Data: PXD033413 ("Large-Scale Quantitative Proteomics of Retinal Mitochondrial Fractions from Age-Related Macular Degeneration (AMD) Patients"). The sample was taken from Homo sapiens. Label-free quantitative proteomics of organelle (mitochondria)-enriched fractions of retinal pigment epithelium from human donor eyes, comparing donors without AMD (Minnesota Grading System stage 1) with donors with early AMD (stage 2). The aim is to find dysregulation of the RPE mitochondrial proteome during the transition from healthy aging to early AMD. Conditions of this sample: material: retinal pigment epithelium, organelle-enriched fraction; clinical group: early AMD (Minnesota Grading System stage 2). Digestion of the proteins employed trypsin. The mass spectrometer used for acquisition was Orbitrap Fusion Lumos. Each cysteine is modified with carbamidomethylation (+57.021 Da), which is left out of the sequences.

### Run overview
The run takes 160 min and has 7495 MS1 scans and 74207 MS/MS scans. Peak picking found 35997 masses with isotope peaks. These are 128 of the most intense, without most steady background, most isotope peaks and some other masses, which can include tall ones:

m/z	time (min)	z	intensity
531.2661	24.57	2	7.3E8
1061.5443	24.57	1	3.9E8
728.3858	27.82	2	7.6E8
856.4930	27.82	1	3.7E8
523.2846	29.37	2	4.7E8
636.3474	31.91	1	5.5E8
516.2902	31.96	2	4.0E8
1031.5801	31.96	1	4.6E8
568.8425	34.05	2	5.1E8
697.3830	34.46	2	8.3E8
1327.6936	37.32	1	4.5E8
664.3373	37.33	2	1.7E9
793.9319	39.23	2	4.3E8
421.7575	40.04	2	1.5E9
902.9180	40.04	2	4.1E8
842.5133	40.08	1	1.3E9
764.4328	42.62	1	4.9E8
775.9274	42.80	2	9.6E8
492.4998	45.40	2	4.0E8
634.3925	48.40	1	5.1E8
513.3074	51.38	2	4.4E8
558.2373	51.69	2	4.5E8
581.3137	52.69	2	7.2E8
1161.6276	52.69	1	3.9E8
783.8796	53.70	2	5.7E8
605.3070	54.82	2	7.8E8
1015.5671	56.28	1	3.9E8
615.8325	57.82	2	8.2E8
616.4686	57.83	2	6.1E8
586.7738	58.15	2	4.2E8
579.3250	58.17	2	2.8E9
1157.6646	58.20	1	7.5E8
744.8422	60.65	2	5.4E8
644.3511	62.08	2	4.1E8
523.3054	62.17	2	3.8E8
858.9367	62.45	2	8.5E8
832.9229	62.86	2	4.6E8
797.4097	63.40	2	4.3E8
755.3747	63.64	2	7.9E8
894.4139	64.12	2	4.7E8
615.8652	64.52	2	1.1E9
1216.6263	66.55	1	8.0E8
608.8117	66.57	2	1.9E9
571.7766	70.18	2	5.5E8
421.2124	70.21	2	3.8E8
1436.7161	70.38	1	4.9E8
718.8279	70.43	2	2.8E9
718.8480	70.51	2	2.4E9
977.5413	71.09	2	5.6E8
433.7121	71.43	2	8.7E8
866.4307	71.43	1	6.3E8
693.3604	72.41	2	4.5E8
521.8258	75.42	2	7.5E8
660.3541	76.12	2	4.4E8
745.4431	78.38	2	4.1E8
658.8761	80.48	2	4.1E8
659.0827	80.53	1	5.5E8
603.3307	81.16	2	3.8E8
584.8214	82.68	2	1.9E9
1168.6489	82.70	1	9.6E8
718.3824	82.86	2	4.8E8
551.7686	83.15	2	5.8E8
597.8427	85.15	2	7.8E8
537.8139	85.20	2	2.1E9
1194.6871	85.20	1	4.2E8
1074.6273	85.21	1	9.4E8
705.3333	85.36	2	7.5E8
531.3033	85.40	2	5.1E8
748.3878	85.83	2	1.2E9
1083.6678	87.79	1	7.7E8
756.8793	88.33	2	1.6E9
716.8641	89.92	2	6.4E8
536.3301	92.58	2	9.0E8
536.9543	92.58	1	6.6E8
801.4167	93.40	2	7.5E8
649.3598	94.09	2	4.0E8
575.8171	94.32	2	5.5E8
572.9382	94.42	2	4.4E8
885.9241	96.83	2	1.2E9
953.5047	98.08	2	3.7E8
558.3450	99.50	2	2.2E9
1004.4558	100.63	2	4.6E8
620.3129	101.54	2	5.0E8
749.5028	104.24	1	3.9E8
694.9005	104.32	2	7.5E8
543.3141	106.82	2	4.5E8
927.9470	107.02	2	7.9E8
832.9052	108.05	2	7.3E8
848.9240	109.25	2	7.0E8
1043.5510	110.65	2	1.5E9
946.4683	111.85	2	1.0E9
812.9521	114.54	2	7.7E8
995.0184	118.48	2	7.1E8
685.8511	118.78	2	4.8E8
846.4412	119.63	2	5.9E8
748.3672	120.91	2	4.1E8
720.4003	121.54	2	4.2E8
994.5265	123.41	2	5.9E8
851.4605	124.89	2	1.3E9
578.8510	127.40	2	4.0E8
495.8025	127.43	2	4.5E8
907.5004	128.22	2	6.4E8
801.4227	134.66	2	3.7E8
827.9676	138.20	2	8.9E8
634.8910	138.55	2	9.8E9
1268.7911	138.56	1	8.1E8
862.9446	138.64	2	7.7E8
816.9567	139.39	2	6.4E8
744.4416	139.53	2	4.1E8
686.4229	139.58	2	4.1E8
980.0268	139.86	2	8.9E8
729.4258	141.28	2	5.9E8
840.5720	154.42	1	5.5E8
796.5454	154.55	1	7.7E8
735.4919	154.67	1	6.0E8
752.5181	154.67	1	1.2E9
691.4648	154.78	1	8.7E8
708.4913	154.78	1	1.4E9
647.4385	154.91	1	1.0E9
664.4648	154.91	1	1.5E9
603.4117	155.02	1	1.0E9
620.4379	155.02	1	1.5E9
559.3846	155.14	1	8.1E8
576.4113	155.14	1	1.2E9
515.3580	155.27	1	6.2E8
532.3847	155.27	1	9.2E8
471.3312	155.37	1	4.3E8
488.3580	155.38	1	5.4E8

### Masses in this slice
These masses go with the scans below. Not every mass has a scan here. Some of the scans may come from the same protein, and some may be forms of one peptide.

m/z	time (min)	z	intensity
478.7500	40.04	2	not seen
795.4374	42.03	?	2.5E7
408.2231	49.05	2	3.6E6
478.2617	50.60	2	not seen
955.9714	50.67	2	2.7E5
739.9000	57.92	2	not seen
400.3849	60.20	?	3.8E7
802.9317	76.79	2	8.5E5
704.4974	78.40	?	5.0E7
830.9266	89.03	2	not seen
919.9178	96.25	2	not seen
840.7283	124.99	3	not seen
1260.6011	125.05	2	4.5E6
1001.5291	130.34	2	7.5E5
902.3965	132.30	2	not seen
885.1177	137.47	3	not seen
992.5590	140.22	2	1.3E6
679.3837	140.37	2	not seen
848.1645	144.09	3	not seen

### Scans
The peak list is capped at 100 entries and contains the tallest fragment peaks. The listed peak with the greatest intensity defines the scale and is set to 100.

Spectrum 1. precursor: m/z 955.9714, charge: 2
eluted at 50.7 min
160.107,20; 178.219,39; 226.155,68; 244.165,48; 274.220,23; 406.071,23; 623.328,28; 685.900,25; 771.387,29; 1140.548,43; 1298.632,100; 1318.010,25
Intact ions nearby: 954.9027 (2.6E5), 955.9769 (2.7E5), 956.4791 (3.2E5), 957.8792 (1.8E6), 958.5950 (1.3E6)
Explained peaks:
m/z 226.16: y(2)-H2O
m/z 244.17: y(2)
m/z 771.39: y(7)
m/z 1140.55: b(11)
m/z 1298.63: y(12)
Top candidate: GWSGPKPGFPEPTNNTPK 60%
From: Double-stranded RNA-binding protein Staufen homolog 2 (STAU2, Q9NUL3), if the peptide is right

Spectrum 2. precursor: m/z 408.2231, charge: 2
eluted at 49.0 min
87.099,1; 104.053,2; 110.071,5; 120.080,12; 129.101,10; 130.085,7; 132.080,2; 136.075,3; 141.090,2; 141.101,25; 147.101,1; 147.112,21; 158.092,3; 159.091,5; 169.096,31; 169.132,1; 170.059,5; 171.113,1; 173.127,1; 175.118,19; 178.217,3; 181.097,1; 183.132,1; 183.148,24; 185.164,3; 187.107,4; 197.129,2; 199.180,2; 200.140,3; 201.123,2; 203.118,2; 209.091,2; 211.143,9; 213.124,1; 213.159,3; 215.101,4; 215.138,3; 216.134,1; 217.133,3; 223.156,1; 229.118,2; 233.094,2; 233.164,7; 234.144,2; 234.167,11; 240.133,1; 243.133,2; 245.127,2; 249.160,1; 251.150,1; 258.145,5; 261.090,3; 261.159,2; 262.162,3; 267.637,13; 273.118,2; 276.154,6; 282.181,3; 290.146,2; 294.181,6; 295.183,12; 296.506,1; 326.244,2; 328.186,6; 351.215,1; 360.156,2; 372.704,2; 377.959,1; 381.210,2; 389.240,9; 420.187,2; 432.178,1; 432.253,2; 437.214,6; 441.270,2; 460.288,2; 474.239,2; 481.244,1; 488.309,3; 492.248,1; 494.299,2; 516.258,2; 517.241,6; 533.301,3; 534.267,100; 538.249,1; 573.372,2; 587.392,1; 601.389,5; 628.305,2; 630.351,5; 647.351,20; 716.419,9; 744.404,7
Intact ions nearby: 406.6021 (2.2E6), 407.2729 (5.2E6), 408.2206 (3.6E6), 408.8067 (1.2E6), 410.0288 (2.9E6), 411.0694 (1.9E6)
Explained peaks:
m/z 120.08: F immonium
m/z 141.10: a(2)
m/z 158.09: y(1)-NH3
m/z 169.10: b(2)
m/z 175.12: y(1)
m/z 183.15: PL-CO internal
m/z 211.14: PL internal
m/z 217.13: PF-CO internal
m/z 245.13: PF internal
m/z 267.64: y(4)^2+
m/z 273.12: y(2)-NH3
m/z 282.18: b(3)
m/z 290.15: y(2)
m/z 360.16: PFD internal
m/z 372.70: y(6)^2+
m/z 420.19: y(3)-NH3
m/z 437.21: y(3)
m/z 516.26: y(4)-H2O
m/z 517.24: y(4)-NH3
m/z 534.27: y(4)
m/z 647.35: y(5)
m/z 744.40: y(6)
Top candidate: APLPFDR 99%
From: Complement C1q tumor necrosis factor-related protein 5 (C1QTNF5, Q9BXJ0)

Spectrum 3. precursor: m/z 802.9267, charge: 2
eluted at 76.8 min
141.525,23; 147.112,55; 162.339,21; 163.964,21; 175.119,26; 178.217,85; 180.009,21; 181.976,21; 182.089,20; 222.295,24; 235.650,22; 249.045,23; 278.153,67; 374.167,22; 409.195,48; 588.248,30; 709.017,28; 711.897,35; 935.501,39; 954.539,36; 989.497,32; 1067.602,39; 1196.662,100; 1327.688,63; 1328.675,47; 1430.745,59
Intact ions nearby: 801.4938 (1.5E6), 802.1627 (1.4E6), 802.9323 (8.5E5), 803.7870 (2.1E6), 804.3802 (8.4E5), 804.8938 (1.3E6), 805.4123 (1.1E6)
Explained peaks:
m/z 147.11: y(1)
m/z 278.15: y(2)
m/z 409.20: y(3)
m/z 954.54: b(9)
m/z 1067.60: b(10)
m/z 1196.66: b(11)
m/z 1327.69: b(12)
Top candidate: LSSVRPTNVLEMMK 90%
From: Serine/threonine-protein kinase 33 (STK33, Q9BYT3)

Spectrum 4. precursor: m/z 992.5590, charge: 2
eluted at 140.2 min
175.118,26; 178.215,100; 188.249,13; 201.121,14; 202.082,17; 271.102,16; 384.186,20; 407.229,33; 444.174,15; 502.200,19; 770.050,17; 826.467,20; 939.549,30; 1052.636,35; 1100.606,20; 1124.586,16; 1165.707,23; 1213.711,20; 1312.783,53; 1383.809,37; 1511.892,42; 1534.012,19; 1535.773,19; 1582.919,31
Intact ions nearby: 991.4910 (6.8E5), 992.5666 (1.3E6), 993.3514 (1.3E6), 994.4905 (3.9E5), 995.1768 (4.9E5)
Explained peaks:
m/z 175.12: y(1)
m/z 201.12: SL internal
m/z 202.08: b(2)
m/z 271.10: b(3)-H2O
m/z 384.19: b(4)-H2O
m/z 826.47: y(6)
m/z 939.55: y(7)
m/z 1052.64: y(8)
m/z 1165.71: y(9)
m/z 1312.78: y(10)
m/z 1383.81: y(11)
m/z 1511.89: y(13)
m/z 1582.92: y(14)
Top candidate: NSSLAGAAFLLLCLLHKR 99%
From: ATP-binding cassette sub-family D member 3 (ABCD3, P28288)

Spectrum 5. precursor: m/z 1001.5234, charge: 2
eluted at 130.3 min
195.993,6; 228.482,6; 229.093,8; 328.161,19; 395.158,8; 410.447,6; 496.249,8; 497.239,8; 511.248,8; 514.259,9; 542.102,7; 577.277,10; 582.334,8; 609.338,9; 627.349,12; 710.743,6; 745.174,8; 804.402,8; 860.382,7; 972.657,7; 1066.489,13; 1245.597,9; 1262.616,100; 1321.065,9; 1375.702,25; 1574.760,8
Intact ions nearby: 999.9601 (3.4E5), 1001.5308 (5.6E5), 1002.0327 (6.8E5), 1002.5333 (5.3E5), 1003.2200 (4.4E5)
Explained peaks: -
Top candidate: no reliable match

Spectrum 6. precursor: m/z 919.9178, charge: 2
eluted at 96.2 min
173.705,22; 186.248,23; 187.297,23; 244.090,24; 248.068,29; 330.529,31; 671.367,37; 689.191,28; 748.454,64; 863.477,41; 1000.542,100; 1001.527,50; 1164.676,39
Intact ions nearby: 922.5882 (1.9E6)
Explained peaks:
m/z 248.07: b(2)
m/z 748.45: y(5)
m/z 863.48: y(6)
m/z 1000.54: y(7)
Top candidate: SCSSSCAVHDLIFWR(me) 30%; SCSSSCAVHD(me)LIFWR 5%
The doubt is over which residue is modified.
From: Isoform 3 of Reticulon-3 (RTN3, O95197-3) (or a close relative), if the peptide is right

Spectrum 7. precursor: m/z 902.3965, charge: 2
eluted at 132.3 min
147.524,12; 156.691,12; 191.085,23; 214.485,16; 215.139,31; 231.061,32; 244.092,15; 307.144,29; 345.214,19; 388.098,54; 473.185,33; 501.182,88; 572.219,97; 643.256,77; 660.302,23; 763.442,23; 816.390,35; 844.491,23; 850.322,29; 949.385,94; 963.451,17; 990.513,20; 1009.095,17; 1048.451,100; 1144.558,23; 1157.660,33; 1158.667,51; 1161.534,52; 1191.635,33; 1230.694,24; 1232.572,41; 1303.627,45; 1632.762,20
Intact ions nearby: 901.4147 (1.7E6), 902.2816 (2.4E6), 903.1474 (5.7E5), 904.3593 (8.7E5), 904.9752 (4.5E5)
Explained peaks: -
Top candidate: no reliable match

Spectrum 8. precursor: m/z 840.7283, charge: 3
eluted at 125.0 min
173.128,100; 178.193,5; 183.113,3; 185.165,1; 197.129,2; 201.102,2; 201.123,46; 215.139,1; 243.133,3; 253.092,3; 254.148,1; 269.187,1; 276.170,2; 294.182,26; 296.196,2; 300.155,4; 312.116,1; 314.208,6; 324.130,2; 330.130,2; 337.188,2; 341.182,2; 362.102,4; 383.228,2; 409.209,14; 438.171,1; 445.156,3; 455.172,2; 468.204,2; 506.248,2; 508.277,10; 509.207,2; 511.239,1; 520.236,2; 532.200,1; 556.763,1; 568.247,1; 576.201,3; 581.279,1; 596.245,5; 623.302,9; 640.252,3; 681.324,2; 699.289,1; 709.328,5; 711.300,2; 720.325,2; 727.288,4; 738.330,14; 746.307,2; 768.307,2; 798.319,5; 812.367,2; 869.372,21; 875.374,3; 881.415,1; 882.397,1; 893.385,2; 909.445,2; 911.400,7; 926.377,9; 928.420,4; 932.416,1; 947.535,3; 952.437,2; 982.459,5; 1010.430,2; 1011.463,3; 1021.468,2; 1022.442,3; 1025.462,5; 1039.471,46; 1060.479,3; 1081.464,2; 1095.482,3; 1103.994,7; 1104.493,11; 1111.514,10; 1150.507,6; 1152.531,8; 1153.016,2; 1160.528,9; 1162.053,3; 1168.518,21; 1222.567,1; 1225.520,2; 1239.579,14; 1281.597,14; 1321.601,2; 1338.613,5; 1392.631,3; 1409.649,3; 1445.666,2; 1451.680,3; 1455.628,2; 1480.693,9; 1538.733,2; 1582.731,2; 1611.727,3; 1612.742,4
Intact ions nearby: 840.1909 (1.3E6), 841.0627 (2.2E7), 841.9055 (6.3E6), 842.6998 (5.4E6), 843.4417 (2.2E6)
Explained peaks:
m/z 173.13: a(2)
m/z 183.11: b(2)-H2O
m/z 201.12: b(2)
m/z 215.14: IE-CO internal
m/z 243.13: IE internal
m/z 253.09: DH internal
m/z 276.17: y(2)-H2O
m/z 294.18: y(2)
m/z 296.20: b(3)-H2O
m/z 300.16: IEG internal
m/z 314.21: b(3)
m/z 324.13: ADH internal
m/z 330.13: DDV internal
m/z 362.10: MDD internal
m/z 383.23: b(4)-H2O
m/z 409.21: y(3)
m/z 438.17: NADH internal
m/z 445.16: DDVD internal
m/z 455.17: ADHM internal
m/z 468.20: HMAQ internal
m/z 508.28: y(4)
m/z 511.24: y(9)-H2O^2+
m/z 520.24: y(9)^2+
m/z 623.30: y(5)
m/z 720.33: y(6)-H2O
m/z 738.33: y(6)
m/z 869.37: y(7)
m/z 909.45: b(9)
m/z 932.42: y(16)^2+
m/z 982.46: y(8)
m/z 1021.47: y(9)-H2O
m/z 1022.44: y(9)-NH3
m/z 1039.47: y(9)
m/z 1060.48: y(19)^2+
m/z 1095.48: y(20)-NH3^2+
m/z 1103.99: y(20)^2+
m/z 1104.49: y(20)^2+ isotope
m/z 1111.51: b(11)
m/z 1150.51: y(10)-H2O
m/z 1160.53: y(21)^2+
m/z 1168.52: y(10)
m/z 1222.57: b(12)-NH3
m/z 1239.58: b(12)
m/z 1281.60: y(11)
m/z 1392.63: y(12)-NH3
m/z 1409.65: y(12)
m/z 1480.69: y(13)
m/z 1538.73: b(15)
m/z 1611.73: y(14)
m/z 1612.74: y(14) isotope
Top candidate: TVLSANADHMAQIEGLMDDVDFK 99%
From: Hypoxia up-regulated protein 1 (HYOU1, Q9Y4L1)

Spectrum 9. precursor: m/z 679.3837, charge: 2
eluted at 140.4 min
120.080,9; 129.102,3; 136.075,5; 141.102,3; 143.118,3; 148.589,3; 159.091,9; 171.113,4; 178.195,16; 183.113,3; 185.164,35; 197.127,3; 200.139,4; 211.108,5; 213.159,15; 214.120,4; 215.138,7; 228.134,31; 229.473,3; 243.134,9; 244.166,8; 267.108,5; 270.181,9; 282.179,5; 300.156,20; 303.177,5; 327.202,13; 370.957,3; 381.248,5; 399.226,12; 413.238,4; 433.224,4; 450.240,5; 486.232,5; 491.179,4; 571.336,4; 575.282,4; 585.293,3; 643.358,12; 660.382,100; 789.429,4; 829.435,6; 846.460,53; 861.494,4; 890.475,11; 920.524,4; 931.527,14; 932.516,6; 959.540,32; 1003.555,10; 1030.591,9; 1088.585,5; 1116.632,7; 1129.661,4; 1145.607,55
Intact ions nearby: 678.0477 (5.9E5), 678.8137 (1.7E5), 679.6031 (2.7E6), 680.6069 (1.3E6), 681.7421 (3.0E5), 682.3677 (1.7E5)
Explained peaks:
m/z 120.08: F immonium
m/z 143.12: LG-CO internal
m/z 159.09: W immonium
m/z 171.11: LG internal
m/z 185.16: a(2)
m/z 213.16: b(2)
m/z 215.14: EL-CO internal
m/z 243.13: EL internal
m/z 270.18: b(3)
m/z 300.16: LGE internal
m/z 303.18: y(3)
m/z 399.23: b(4)
m/z 413.24: LGEL internal
m/z 486.23: GELW internal
m/z 643.36: y(6)-NH3
m/z 660.38: y(6)
m/z 829.44: y(7)-NH3
m/z 846.46: y(7)
m/z 959.54: y(8)
m/z 1088.59: y(9)
m/z 1145.61: y(10)
Top candidate: VLGELWPLFGGR(me) 85%
From: ATP-binding cassette sub-family D member 3 (ABCD3, P28288)

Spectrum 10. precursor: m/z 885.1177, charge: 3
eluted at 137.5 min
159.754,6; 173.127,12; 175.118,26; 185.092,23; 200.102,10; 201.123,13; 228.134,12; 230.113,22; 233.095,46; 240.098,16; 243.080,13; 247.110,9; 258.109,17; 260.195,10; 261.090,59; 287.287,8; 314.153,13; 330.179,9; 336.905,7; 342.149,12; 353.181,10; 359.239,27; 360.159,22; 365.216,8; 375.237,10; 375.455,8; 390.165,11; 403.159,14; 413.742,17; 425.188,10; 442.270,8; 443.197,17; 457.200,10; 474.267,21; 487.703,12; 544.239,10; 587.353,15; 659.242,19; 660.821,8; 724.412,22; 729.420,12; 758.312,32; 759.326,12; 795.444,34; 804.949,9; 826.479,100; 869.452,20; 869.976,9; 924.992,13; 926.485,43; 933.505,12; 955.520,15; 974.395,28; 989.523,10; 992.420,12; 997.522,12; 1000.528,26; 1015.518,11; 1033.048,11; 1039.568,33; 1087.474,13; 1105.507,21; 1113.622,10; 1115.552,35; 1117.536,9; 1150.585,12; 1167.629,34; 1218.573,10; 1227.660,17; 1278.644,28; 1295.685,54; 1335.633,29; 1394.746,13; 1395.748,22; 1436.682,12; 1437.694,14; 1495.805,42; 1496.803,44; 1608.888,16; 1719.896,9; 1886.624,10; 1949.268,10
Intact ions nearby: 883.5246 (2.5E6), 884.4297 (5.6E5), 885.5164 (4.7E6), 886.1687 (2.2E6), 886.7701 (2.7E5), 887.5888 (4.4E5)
Explained peaks:
m/z 173.13: VT-CO internal
m/z 175.12: y(1)
m/z 200.10: QA internal
m/z 201.12: VT internal
m/z 228.13: VQ internal
m/z 230.11: TQ internal
m/z 233.10: a(2)
m/z 240.10: QE-H2O internal
m/z 243.08: b(2)-H2O
m/z 258.11: QE internal
m/z 261.09: b(2)
m/z 342.15: b(3)-H2O
m/z 359.24: y(3)
m/z 360.16: b(3)
m/z 443.20: b(4)-H2O
m/z 457.20: AQQE internal
m/z 474.27: y(4)
m/z 587.35: y(5)
m/z 724.41: y(6)
m/z 795.44: y(7)
m/z 804.95: y(14)^2+
m/z 924.99: y(16)-NH3^2+
m/z 926.49: y(8)
m/z 933.51: y(16)^2+
m/z 997.52: y(17)^2+
m/z 1033.05: y(18)^2+
m/z 1039.57: y(9)
m/z 1150.59: y(10)-NH3
m/z 1167.63: y(10)
m/z 1278.64: y(11)-NH3
m/z 1295.69: y(11)
m/z 1394.75: y(12)
m/z 1395.75: y(12) isotope
m/z 1495.81: y(13)
m/z 1496.80: y(13) isotope
m/z 1608.89: y(14)
m/z 1719.90: y(15)-H2O
Top candidate: EMVTQAQQEITVQQLMAHLDAIR 99%
From: Coiled-coil domain-containing protein 90B, mitochondrial (CCDC90B, Q9GZT6)
Likely also present: HGGEDYVFSLLTGYCEPPTGVSLR (3+, m/z 885.42): y(3) 375.24, b(6) 659.24, y(7) 729.42, b(7) 758.31, y(8) 826.48, y(9) 955.52, y(10) 1115.55, b(11) 1218.57, y(12) 1335.63, y(13) 1436.68

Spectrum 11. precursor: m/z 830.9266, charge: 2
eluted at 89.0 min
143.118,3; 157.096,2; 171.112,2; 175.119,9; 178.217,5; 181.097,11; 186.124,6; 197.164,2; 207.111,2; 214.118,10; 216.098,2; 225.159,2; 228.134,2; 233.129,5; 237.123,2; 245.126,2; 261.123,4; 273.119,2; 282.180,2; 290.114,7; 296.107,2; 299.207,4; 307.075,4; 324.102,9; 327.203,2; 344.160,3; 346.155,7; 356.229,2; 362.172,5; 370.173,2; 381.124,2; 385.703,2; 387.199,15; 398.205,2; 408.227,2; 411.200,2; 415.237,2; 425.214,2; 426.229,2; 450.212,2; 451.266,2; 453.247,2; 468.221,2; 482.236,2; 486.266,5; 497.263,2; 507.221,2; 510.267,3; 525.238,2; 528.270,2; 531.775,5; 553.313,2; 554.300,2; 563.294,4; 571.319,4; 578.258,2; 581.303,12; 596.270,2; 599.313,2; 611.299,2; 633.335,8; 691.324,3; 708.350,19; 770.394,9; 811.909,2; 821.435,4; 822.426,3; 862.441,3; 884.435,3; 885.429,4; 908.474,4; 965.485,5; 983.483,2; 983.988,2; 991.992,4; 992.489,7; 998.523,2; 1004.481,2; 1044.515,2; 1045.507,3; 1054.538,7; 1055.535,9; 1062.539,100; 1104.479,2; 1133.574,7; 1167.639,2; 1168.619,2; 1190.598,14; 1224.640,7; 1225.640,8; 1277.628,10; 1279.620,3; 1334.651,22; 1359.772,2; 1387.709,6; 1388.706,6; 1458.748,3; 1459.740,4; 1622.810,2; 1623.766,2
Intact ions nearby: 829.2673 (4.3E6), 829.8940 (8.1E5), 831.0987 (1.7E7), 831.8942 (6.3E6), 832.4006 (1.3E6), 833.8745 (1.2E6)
Explained peaks:
m/z 143.12: GL-CO internal
m/z 157.10: b(2)
m/z 171.11: GL internal
m/z 175.12: y(1)
m/z 186.12: a(3)
m/z 214.12: b(3)
m/z 216.10: SGA internal
m/z 228.13: GLG internal
m/z 273.12: GSGA internal
m/z 299.21: a(4)
m/z 327.20: b(4)
m/z 451.27: y(3)
m/z 453.25: b(6)-H2O
m/z 510.27: b(7)-H2O
m/z 531.78: y(9)^2+
m/z 571.32: a(8)
m/z 581.30: b(8)-H2O
m/z 599.31: b(8)
m/z 611.30: y(4)
m/z 691.32: y(5)-NH3
m/z 708.35: y(5)
m/z 821.44: y(6)
m/z 908.47: y(7)
m/z 965.49: y(8)
m/z 1045.51: y(9)-NH3
m/z 1062.54: y(9)
m/z 1133.57: y(10)
m/z 1190.60: y(11)
m/z 1277.63: y(12)
m/z 1334.65: y(13)
Top candidate: GVGLGSGAPGSLPCYLR 99%
From: Progestin and adipoQ receptor family member 4 (PAQR4, Q8N4S7)
Likely also present: YCGKPYTYAYGLGLNHFVPDR (3+, m/z 831.07): b(2) 324.10, b(3) 381.12, y(3) 387.20, y(4) 486.27, y(5) 633.34, y(6) 770.39, y(7) 884.44, y(9) 1054.54, b(9) 1104.48, y(11) 1224.64, y(12) 1387.71, y(13) 1458.75

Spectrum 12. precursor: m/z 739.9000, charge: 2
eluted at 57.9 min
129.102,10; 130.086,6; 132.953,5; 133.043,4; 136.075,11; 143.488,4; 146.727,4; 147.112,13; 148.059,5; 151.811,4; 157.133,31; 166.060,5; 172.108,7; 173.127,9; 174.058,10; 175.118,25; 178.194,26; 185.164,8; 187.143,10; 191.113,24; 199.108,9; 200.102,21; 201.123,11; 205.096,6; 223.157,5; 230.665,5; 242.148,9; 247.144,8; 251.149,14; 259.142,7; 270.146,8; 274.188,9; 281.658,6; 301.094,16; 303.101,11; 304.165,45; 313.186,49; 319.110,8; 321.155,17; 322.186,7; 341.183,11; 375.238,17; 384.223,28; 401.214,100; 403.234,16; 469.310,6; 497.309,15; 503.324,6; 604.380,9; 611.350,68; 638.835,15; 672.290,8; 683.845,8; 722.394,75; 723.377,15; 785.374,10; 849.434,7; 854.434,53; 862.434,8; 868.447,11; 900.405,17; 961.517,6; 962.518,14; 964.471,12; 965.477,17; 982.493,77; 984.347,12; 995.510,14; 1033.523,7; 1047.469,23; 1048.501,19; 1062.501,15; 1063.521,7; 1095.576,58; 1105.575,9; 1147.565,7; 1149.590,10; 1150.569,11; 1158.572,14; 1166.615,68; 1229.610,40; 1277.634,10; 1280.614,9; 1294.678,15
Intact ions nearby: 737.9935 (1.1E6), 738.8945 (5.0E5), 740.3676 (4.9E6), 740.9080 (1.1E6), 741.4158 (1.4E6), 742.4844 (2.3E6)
Explained peaks:
m/z 157.13: a(2)
m/z 172.11: QA-CO internal
m/z 175.12: y(1)
m/z 200.10: QA internal
m/z 242.15: LQ internal
m/z 304.17: y(2)
m/z 313.19: b(3)
m/z 384.22: b(4)
m/z 401.21: y(3)
m/z 469.31: a(5)
m/z 497.31: b(5)
m/z 611.35: y(5)
m/z 638.84: y(11)-H2O^2+
m/z 854.43: y(7)
m/z 868.45: b(8)
m/z 982.49: y(8)
m/z 1095.58: y(9)
m/z 1149.59: y(10)-NH3
m/z 1166.62: y(10)
m/z 1277.63: y(11)-NH3
m/z 1294.68: y(11)
Top candidate: ALQALQNEPIPER 99%
From: Double-stranded RNA-binding protein Staufen homolog 2 (STAU2, Q9NUL3)

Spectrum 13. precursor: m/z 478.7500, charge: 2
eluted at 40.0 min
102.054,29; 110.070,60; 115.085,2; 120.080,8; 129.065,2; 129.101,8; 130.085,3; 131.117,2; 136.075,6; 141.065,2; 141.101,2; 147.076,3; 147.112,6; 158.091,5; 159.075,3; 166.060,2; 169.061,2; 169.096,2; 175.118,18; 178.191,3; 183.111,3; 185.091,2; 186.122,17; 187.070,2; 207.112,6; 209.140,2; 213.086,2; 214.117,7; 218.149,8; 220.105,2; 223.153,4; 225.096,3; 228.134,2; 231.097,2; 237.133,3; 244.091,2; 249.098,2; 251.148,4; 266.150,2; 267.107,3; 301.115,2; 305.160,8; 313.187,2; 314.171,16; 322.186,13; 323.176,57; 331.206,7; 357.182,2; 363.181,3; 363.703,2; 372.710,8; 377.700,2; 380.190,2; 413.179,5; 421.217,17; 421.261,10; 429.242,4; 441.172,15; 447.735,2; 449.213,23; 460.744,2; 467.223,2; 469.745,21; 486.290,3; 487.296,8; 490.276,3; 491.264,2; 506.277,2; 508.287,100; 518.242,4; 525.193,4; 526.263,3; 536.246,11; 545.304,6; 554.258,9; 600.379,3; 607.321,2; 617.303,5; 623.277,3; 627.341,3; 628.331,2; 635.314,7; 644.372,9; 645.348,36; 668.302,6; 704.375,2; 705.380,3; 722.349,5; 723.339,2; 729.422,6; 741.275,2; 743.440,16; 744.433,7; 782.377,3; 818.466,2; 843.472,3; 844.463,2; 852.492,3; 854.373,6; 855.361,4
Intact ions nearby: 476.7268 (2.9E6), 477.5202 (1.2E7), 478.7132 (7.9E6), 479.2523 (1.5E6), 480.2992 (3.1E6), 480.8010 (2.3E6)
Explained peaks:
m/z 110.07: H immonium
m/z 120.08: F immonium
m/z 158.09: y(1)-NH3
m/z 175.12: y(1)
m/z 185.09: a(2)
m/z 209.14: VH-CO internal
m/z 213.09: b(2)
m/z 225.10: HS internal
m/z 237.13: VH internal
m/z 305.16: y(2)-NH3
m/z 314.17: y(5)-H2O^2+
m/z 322.19: y(2)
m/z 323.18: y(5)^2+
m/z 363.70: y(6)-H2O^2+
m/z 372.71: y(6)^2+
m/z 421.22: a(4)
m/z 449.21: b(4)
m/z 469.75: p-H2O^2+
m/z 490.28: y(4)-H2O
m/z 491.26: y(4)-NH3
m/z 508.29: y(4)
m/z 536.25: b(5)
m/z 607.32: a(6)
m/z 617.30: b(6)-H2O
m/z 635.31: b(6)
m/z 645.35: y(5)
m/z 782.38: b(7)
Top candidate: (pyro)-QTVHSVFR 99%
From: ATP-binding cassette sub-family D member 3 (ABCD3, P28288)

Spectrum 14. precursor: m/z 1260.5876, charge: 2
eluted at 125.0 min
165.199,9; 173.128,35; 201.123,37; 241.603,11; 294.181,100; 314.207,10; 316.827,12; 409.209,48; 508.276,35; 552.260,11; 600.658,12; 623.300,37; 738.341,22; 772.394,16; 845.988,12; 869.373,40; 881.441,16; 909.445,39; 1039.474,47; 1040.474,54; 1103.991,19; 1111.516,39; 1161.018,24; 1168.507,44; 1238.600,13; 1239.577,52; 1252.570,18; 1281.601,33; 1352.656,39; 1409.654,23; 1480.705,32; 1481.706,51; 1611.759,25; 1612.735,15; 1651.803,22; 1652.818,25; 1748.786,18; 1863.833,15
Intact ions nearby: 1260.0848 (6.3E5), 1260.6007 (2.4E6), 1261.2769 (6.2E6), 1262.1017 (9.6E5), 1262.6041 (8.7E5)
Same neutral mass as scan 8, in a different charge state and at about the same time. Recurring here: scan 8's y(7), y(9), y(10), y(11), y(12), y(13), y(14) and y(20)^2+.
Explained peaks:
m/z 173.13: a(2)
m/z 201.12: b(2)
m/z 294.18: y(2)
m/z 314.21: b(3)
m/z 409.21: y(3)
m/z 508.28: y(4)
m/z 623.30: y(5)
m/z 738.34: y(6)
m/z 772.39: b(8)
m/z 869.37: y(7)
m/z 881.44: a(9)
m/z 909.45: b(9)
m/z 1039.47: y(9)
m/z 1040.47: b(10)
m/z 1103.99: y(20)^2+
m/z 1111.52: b(11)
m/z 1168.51: y(10)
m/z 1239.58: b(12)
m/z 1281.60: y(11)
m/z 1352.66: b(13)
m/z 1409.65: y(12)
m/z 1480.71: y(13)
m/z 1481.71: b(14)
m/z 1611.76: y(14)
m/z 1651.80: b(16)
m/z 1652.82: b(16) isotope
m/z 1748.79: y(15)
m/z 1863.83: y(16)
Top candidate: TVLSANADHMAQIEGLMDDVDFK 99%
From: Hypoxia up-regulated protein 1 (HYOU1, Q9Y4L1)

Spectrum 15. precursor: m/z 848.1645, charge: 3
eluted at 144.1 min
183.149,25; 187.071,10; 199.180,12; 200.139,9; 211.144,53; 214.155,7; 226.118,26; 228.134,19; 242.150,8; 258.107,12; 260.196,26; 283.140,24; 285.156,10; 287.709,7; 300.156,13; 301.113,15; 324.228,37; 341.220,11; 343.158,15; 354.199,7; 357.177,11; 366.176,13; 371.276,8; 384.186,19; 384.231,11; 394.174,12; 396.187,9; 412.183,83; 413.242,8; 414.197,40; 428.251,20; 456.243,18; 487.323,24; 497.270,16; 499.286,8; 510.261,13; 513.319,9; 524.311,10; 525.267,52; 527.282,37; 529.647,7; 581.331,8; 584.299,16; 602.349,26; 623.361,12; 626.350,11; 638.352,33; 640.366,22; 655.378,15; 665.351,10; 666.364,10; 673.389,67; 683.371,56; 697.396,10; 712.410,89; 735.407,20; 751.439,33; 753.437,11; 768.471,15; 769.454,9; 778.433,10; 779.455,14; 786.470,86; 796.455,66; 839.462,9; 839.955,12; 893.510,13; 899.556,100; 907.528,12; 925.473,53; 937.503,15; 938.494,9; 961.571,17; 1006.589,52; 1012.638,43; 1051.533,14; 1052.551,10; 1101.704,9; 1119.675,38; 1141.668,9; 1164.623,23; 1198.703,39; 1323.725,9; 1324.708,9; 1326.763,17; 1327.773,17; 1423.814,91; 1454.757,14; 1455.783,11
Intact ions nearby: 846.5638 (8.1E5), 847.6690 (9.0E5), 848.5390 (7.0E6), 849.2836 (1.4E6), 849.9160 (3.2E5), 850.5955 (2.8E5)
Explained peaks:
m/z 183.15: IP-CO internal
m/z 187.07: EG internal
m/z 200.14: VQ-CO internal
m/z 211.14: IP internal
m/z 226.12: PGA internal
m/z 228.13: VQ internal
m/z 258.11: AGE internal
m/z 260.20: y(2)
m/z 283.14: PGAG internal
m/z 285.16: GVQ internal
m/z 300.16: b(3)
m/z 301.11: ADN internal
m/z 324.23: IPL internal
m/z 341.22: QVI internal
m/z 343.16: DNI internal
m/z 357.18: b(4)
m/z 412.18: PGAGE internal
m/z 413.24: GEII internal
m/z 414.20: EGVQ internal
m/z 428.25: a(5)
m/z 456.24: b(5)
m/z 487.32: y(4)
m/z 525.27: PGAGEI internal
m/z 584.30: b(6)
m/z 602.35: y(5)
m/z 655.38: y(6)-H2O
m/z 673.39: y(6)
m/z 683.37: b(7)
m/z 712.41: y(14)^2+
m/z 786.47: y(7)
m/z 796.46: b(8)
m/z 893.51: b(9)
m/z 899.56: y(8)
m/z 1006.59: b(10)
m/z 1012.64: y(9)
m/z 1119.68: b(11)
m/z 1198.70: y(11)
m/z 1326.76: y(13)
m/z 1327.77: y(13) isotope
m/z 1423.81: y(14)
Top candidate: GIEGVQVIPLIPGAGEIIIADNIIK 99%
From: ATP-binding cassette sub-family D member 3 (ABCD3, P28288)

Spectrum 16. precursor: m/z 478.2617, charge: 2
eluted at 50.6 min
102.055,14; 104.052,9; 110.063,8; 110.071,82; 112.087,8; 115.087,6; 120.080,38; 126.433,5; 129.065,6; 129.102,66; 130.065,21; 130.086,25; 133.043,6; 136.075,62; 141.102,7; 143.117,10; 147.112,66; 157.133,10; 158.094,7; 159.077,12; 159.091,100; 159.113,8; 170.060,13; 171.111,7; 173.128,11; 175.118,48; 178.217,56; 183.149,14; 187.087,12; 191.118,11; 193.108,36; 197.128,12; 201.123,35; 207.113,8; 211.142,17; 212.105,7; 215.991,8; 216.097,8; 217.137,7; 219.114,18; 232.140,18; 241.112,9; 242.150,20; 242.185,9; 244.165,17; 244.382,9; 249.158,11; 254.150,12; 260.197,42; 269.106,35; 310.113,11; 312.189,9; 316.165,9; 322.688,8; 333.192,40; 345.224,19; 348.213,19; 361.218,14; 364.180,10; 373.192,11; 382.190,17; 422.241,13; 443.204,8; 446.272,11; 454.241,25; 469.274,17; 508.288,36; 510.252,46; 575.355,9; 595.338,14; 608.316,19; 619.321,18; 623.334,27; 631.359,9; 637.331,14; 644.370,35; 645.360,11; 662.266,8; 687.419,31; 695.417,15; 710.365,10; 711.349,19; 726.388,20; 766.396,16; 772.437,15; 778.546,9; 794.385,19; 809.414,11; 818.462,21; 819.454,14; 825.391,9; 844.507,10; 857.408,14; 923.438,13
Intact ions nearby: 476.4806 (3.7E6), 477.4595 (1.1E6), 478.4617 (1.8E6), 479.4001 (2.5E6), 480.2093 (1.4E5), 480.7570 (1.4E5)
Explained peaks:
m/z 104.05: M immonium
m/z 110.07: H immonium
m/z 129.10: y(1)-H2O
m/z 130.09: y(1)-NH3
m/z 147.11: y(1)
m/z 159.09: W immonium
m/z 241.11: a(2)
m/z 269.11: b(2)
m/z 316.17: y(2)-NH3
m/z 333.19: y(2)
m/z 364.18: b(3)-H2O
m/z 373.19: MLQ internal
m/z 382.19: b(3)
m/z 446.27: y(3)
m/z 510.25: b(4)
m/z 595.34: a(5)
m/z 623.33: b(5)
m/z 687.42: y(5)
m/z 809.41: b(6)
m/z 818.46: y(6)
Top candidate: HMLQIWK 99%
From: Tetratricopeptide repeat protein 7B (TTC7B, Q86TV6)

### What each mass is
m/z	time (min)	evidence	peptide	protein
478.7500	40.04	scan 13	(pyro)-QTVHSVFR	ABCD3
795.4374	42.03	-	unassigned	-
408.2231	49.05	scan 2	APLPFDR	C1QTNF5
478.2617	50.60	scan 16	HMLQIWK	TTC7B
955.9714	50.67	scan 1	GWSGPKPGFPEPTNNTPK (uncertain)	STAU2, if the peptide is right
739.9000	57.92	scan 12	ALQALQNEPIPER	STAU2
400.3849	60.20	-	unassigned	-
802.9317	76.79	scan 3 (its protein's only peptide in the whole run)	LSSVRPTNVLEMMK	STK33 (rests on one peptide)
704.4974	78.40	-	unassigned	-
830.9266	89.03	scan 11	GVGLGSGAPGSLPCYLR	PAQR4
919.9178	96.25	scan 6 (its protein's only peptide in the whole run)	SCSSSCAVHDLIFWR(me) (only a guess)	RTN3 (or a close relative), if the peptide is right (rests on one peptide)
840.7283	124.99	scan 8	TVLSANADHMAQIEGLMDDVDFK	HYOU1
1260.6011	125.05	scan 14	TVLSANADHMAQIEGLMDDVDFK	HYOU1
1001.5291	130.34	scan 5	unassigned	-
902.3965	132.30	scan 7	unassigned	-
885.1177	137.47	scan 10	EMVTQAQQEITVQQLMAHLDAIR	CCDC90B
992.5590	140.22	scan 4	NSSLAGAAFLLLCLLHKR	ABCD3
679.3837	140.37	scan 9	VLGELWPLFGGR(me)	ABCD3
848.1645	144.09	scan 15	GIEGVQVIPLIPGAGEIIIADNIIK	ABCD3

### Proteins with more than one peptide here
- Scans 4, 9, 13 and 15: 4 peptides of ATP-binding cassette sub-family D member 3 (ABCD3, P28288). These scans cover residues 12-29, 290-297, 417-441 and 485-496 of its 659 residues.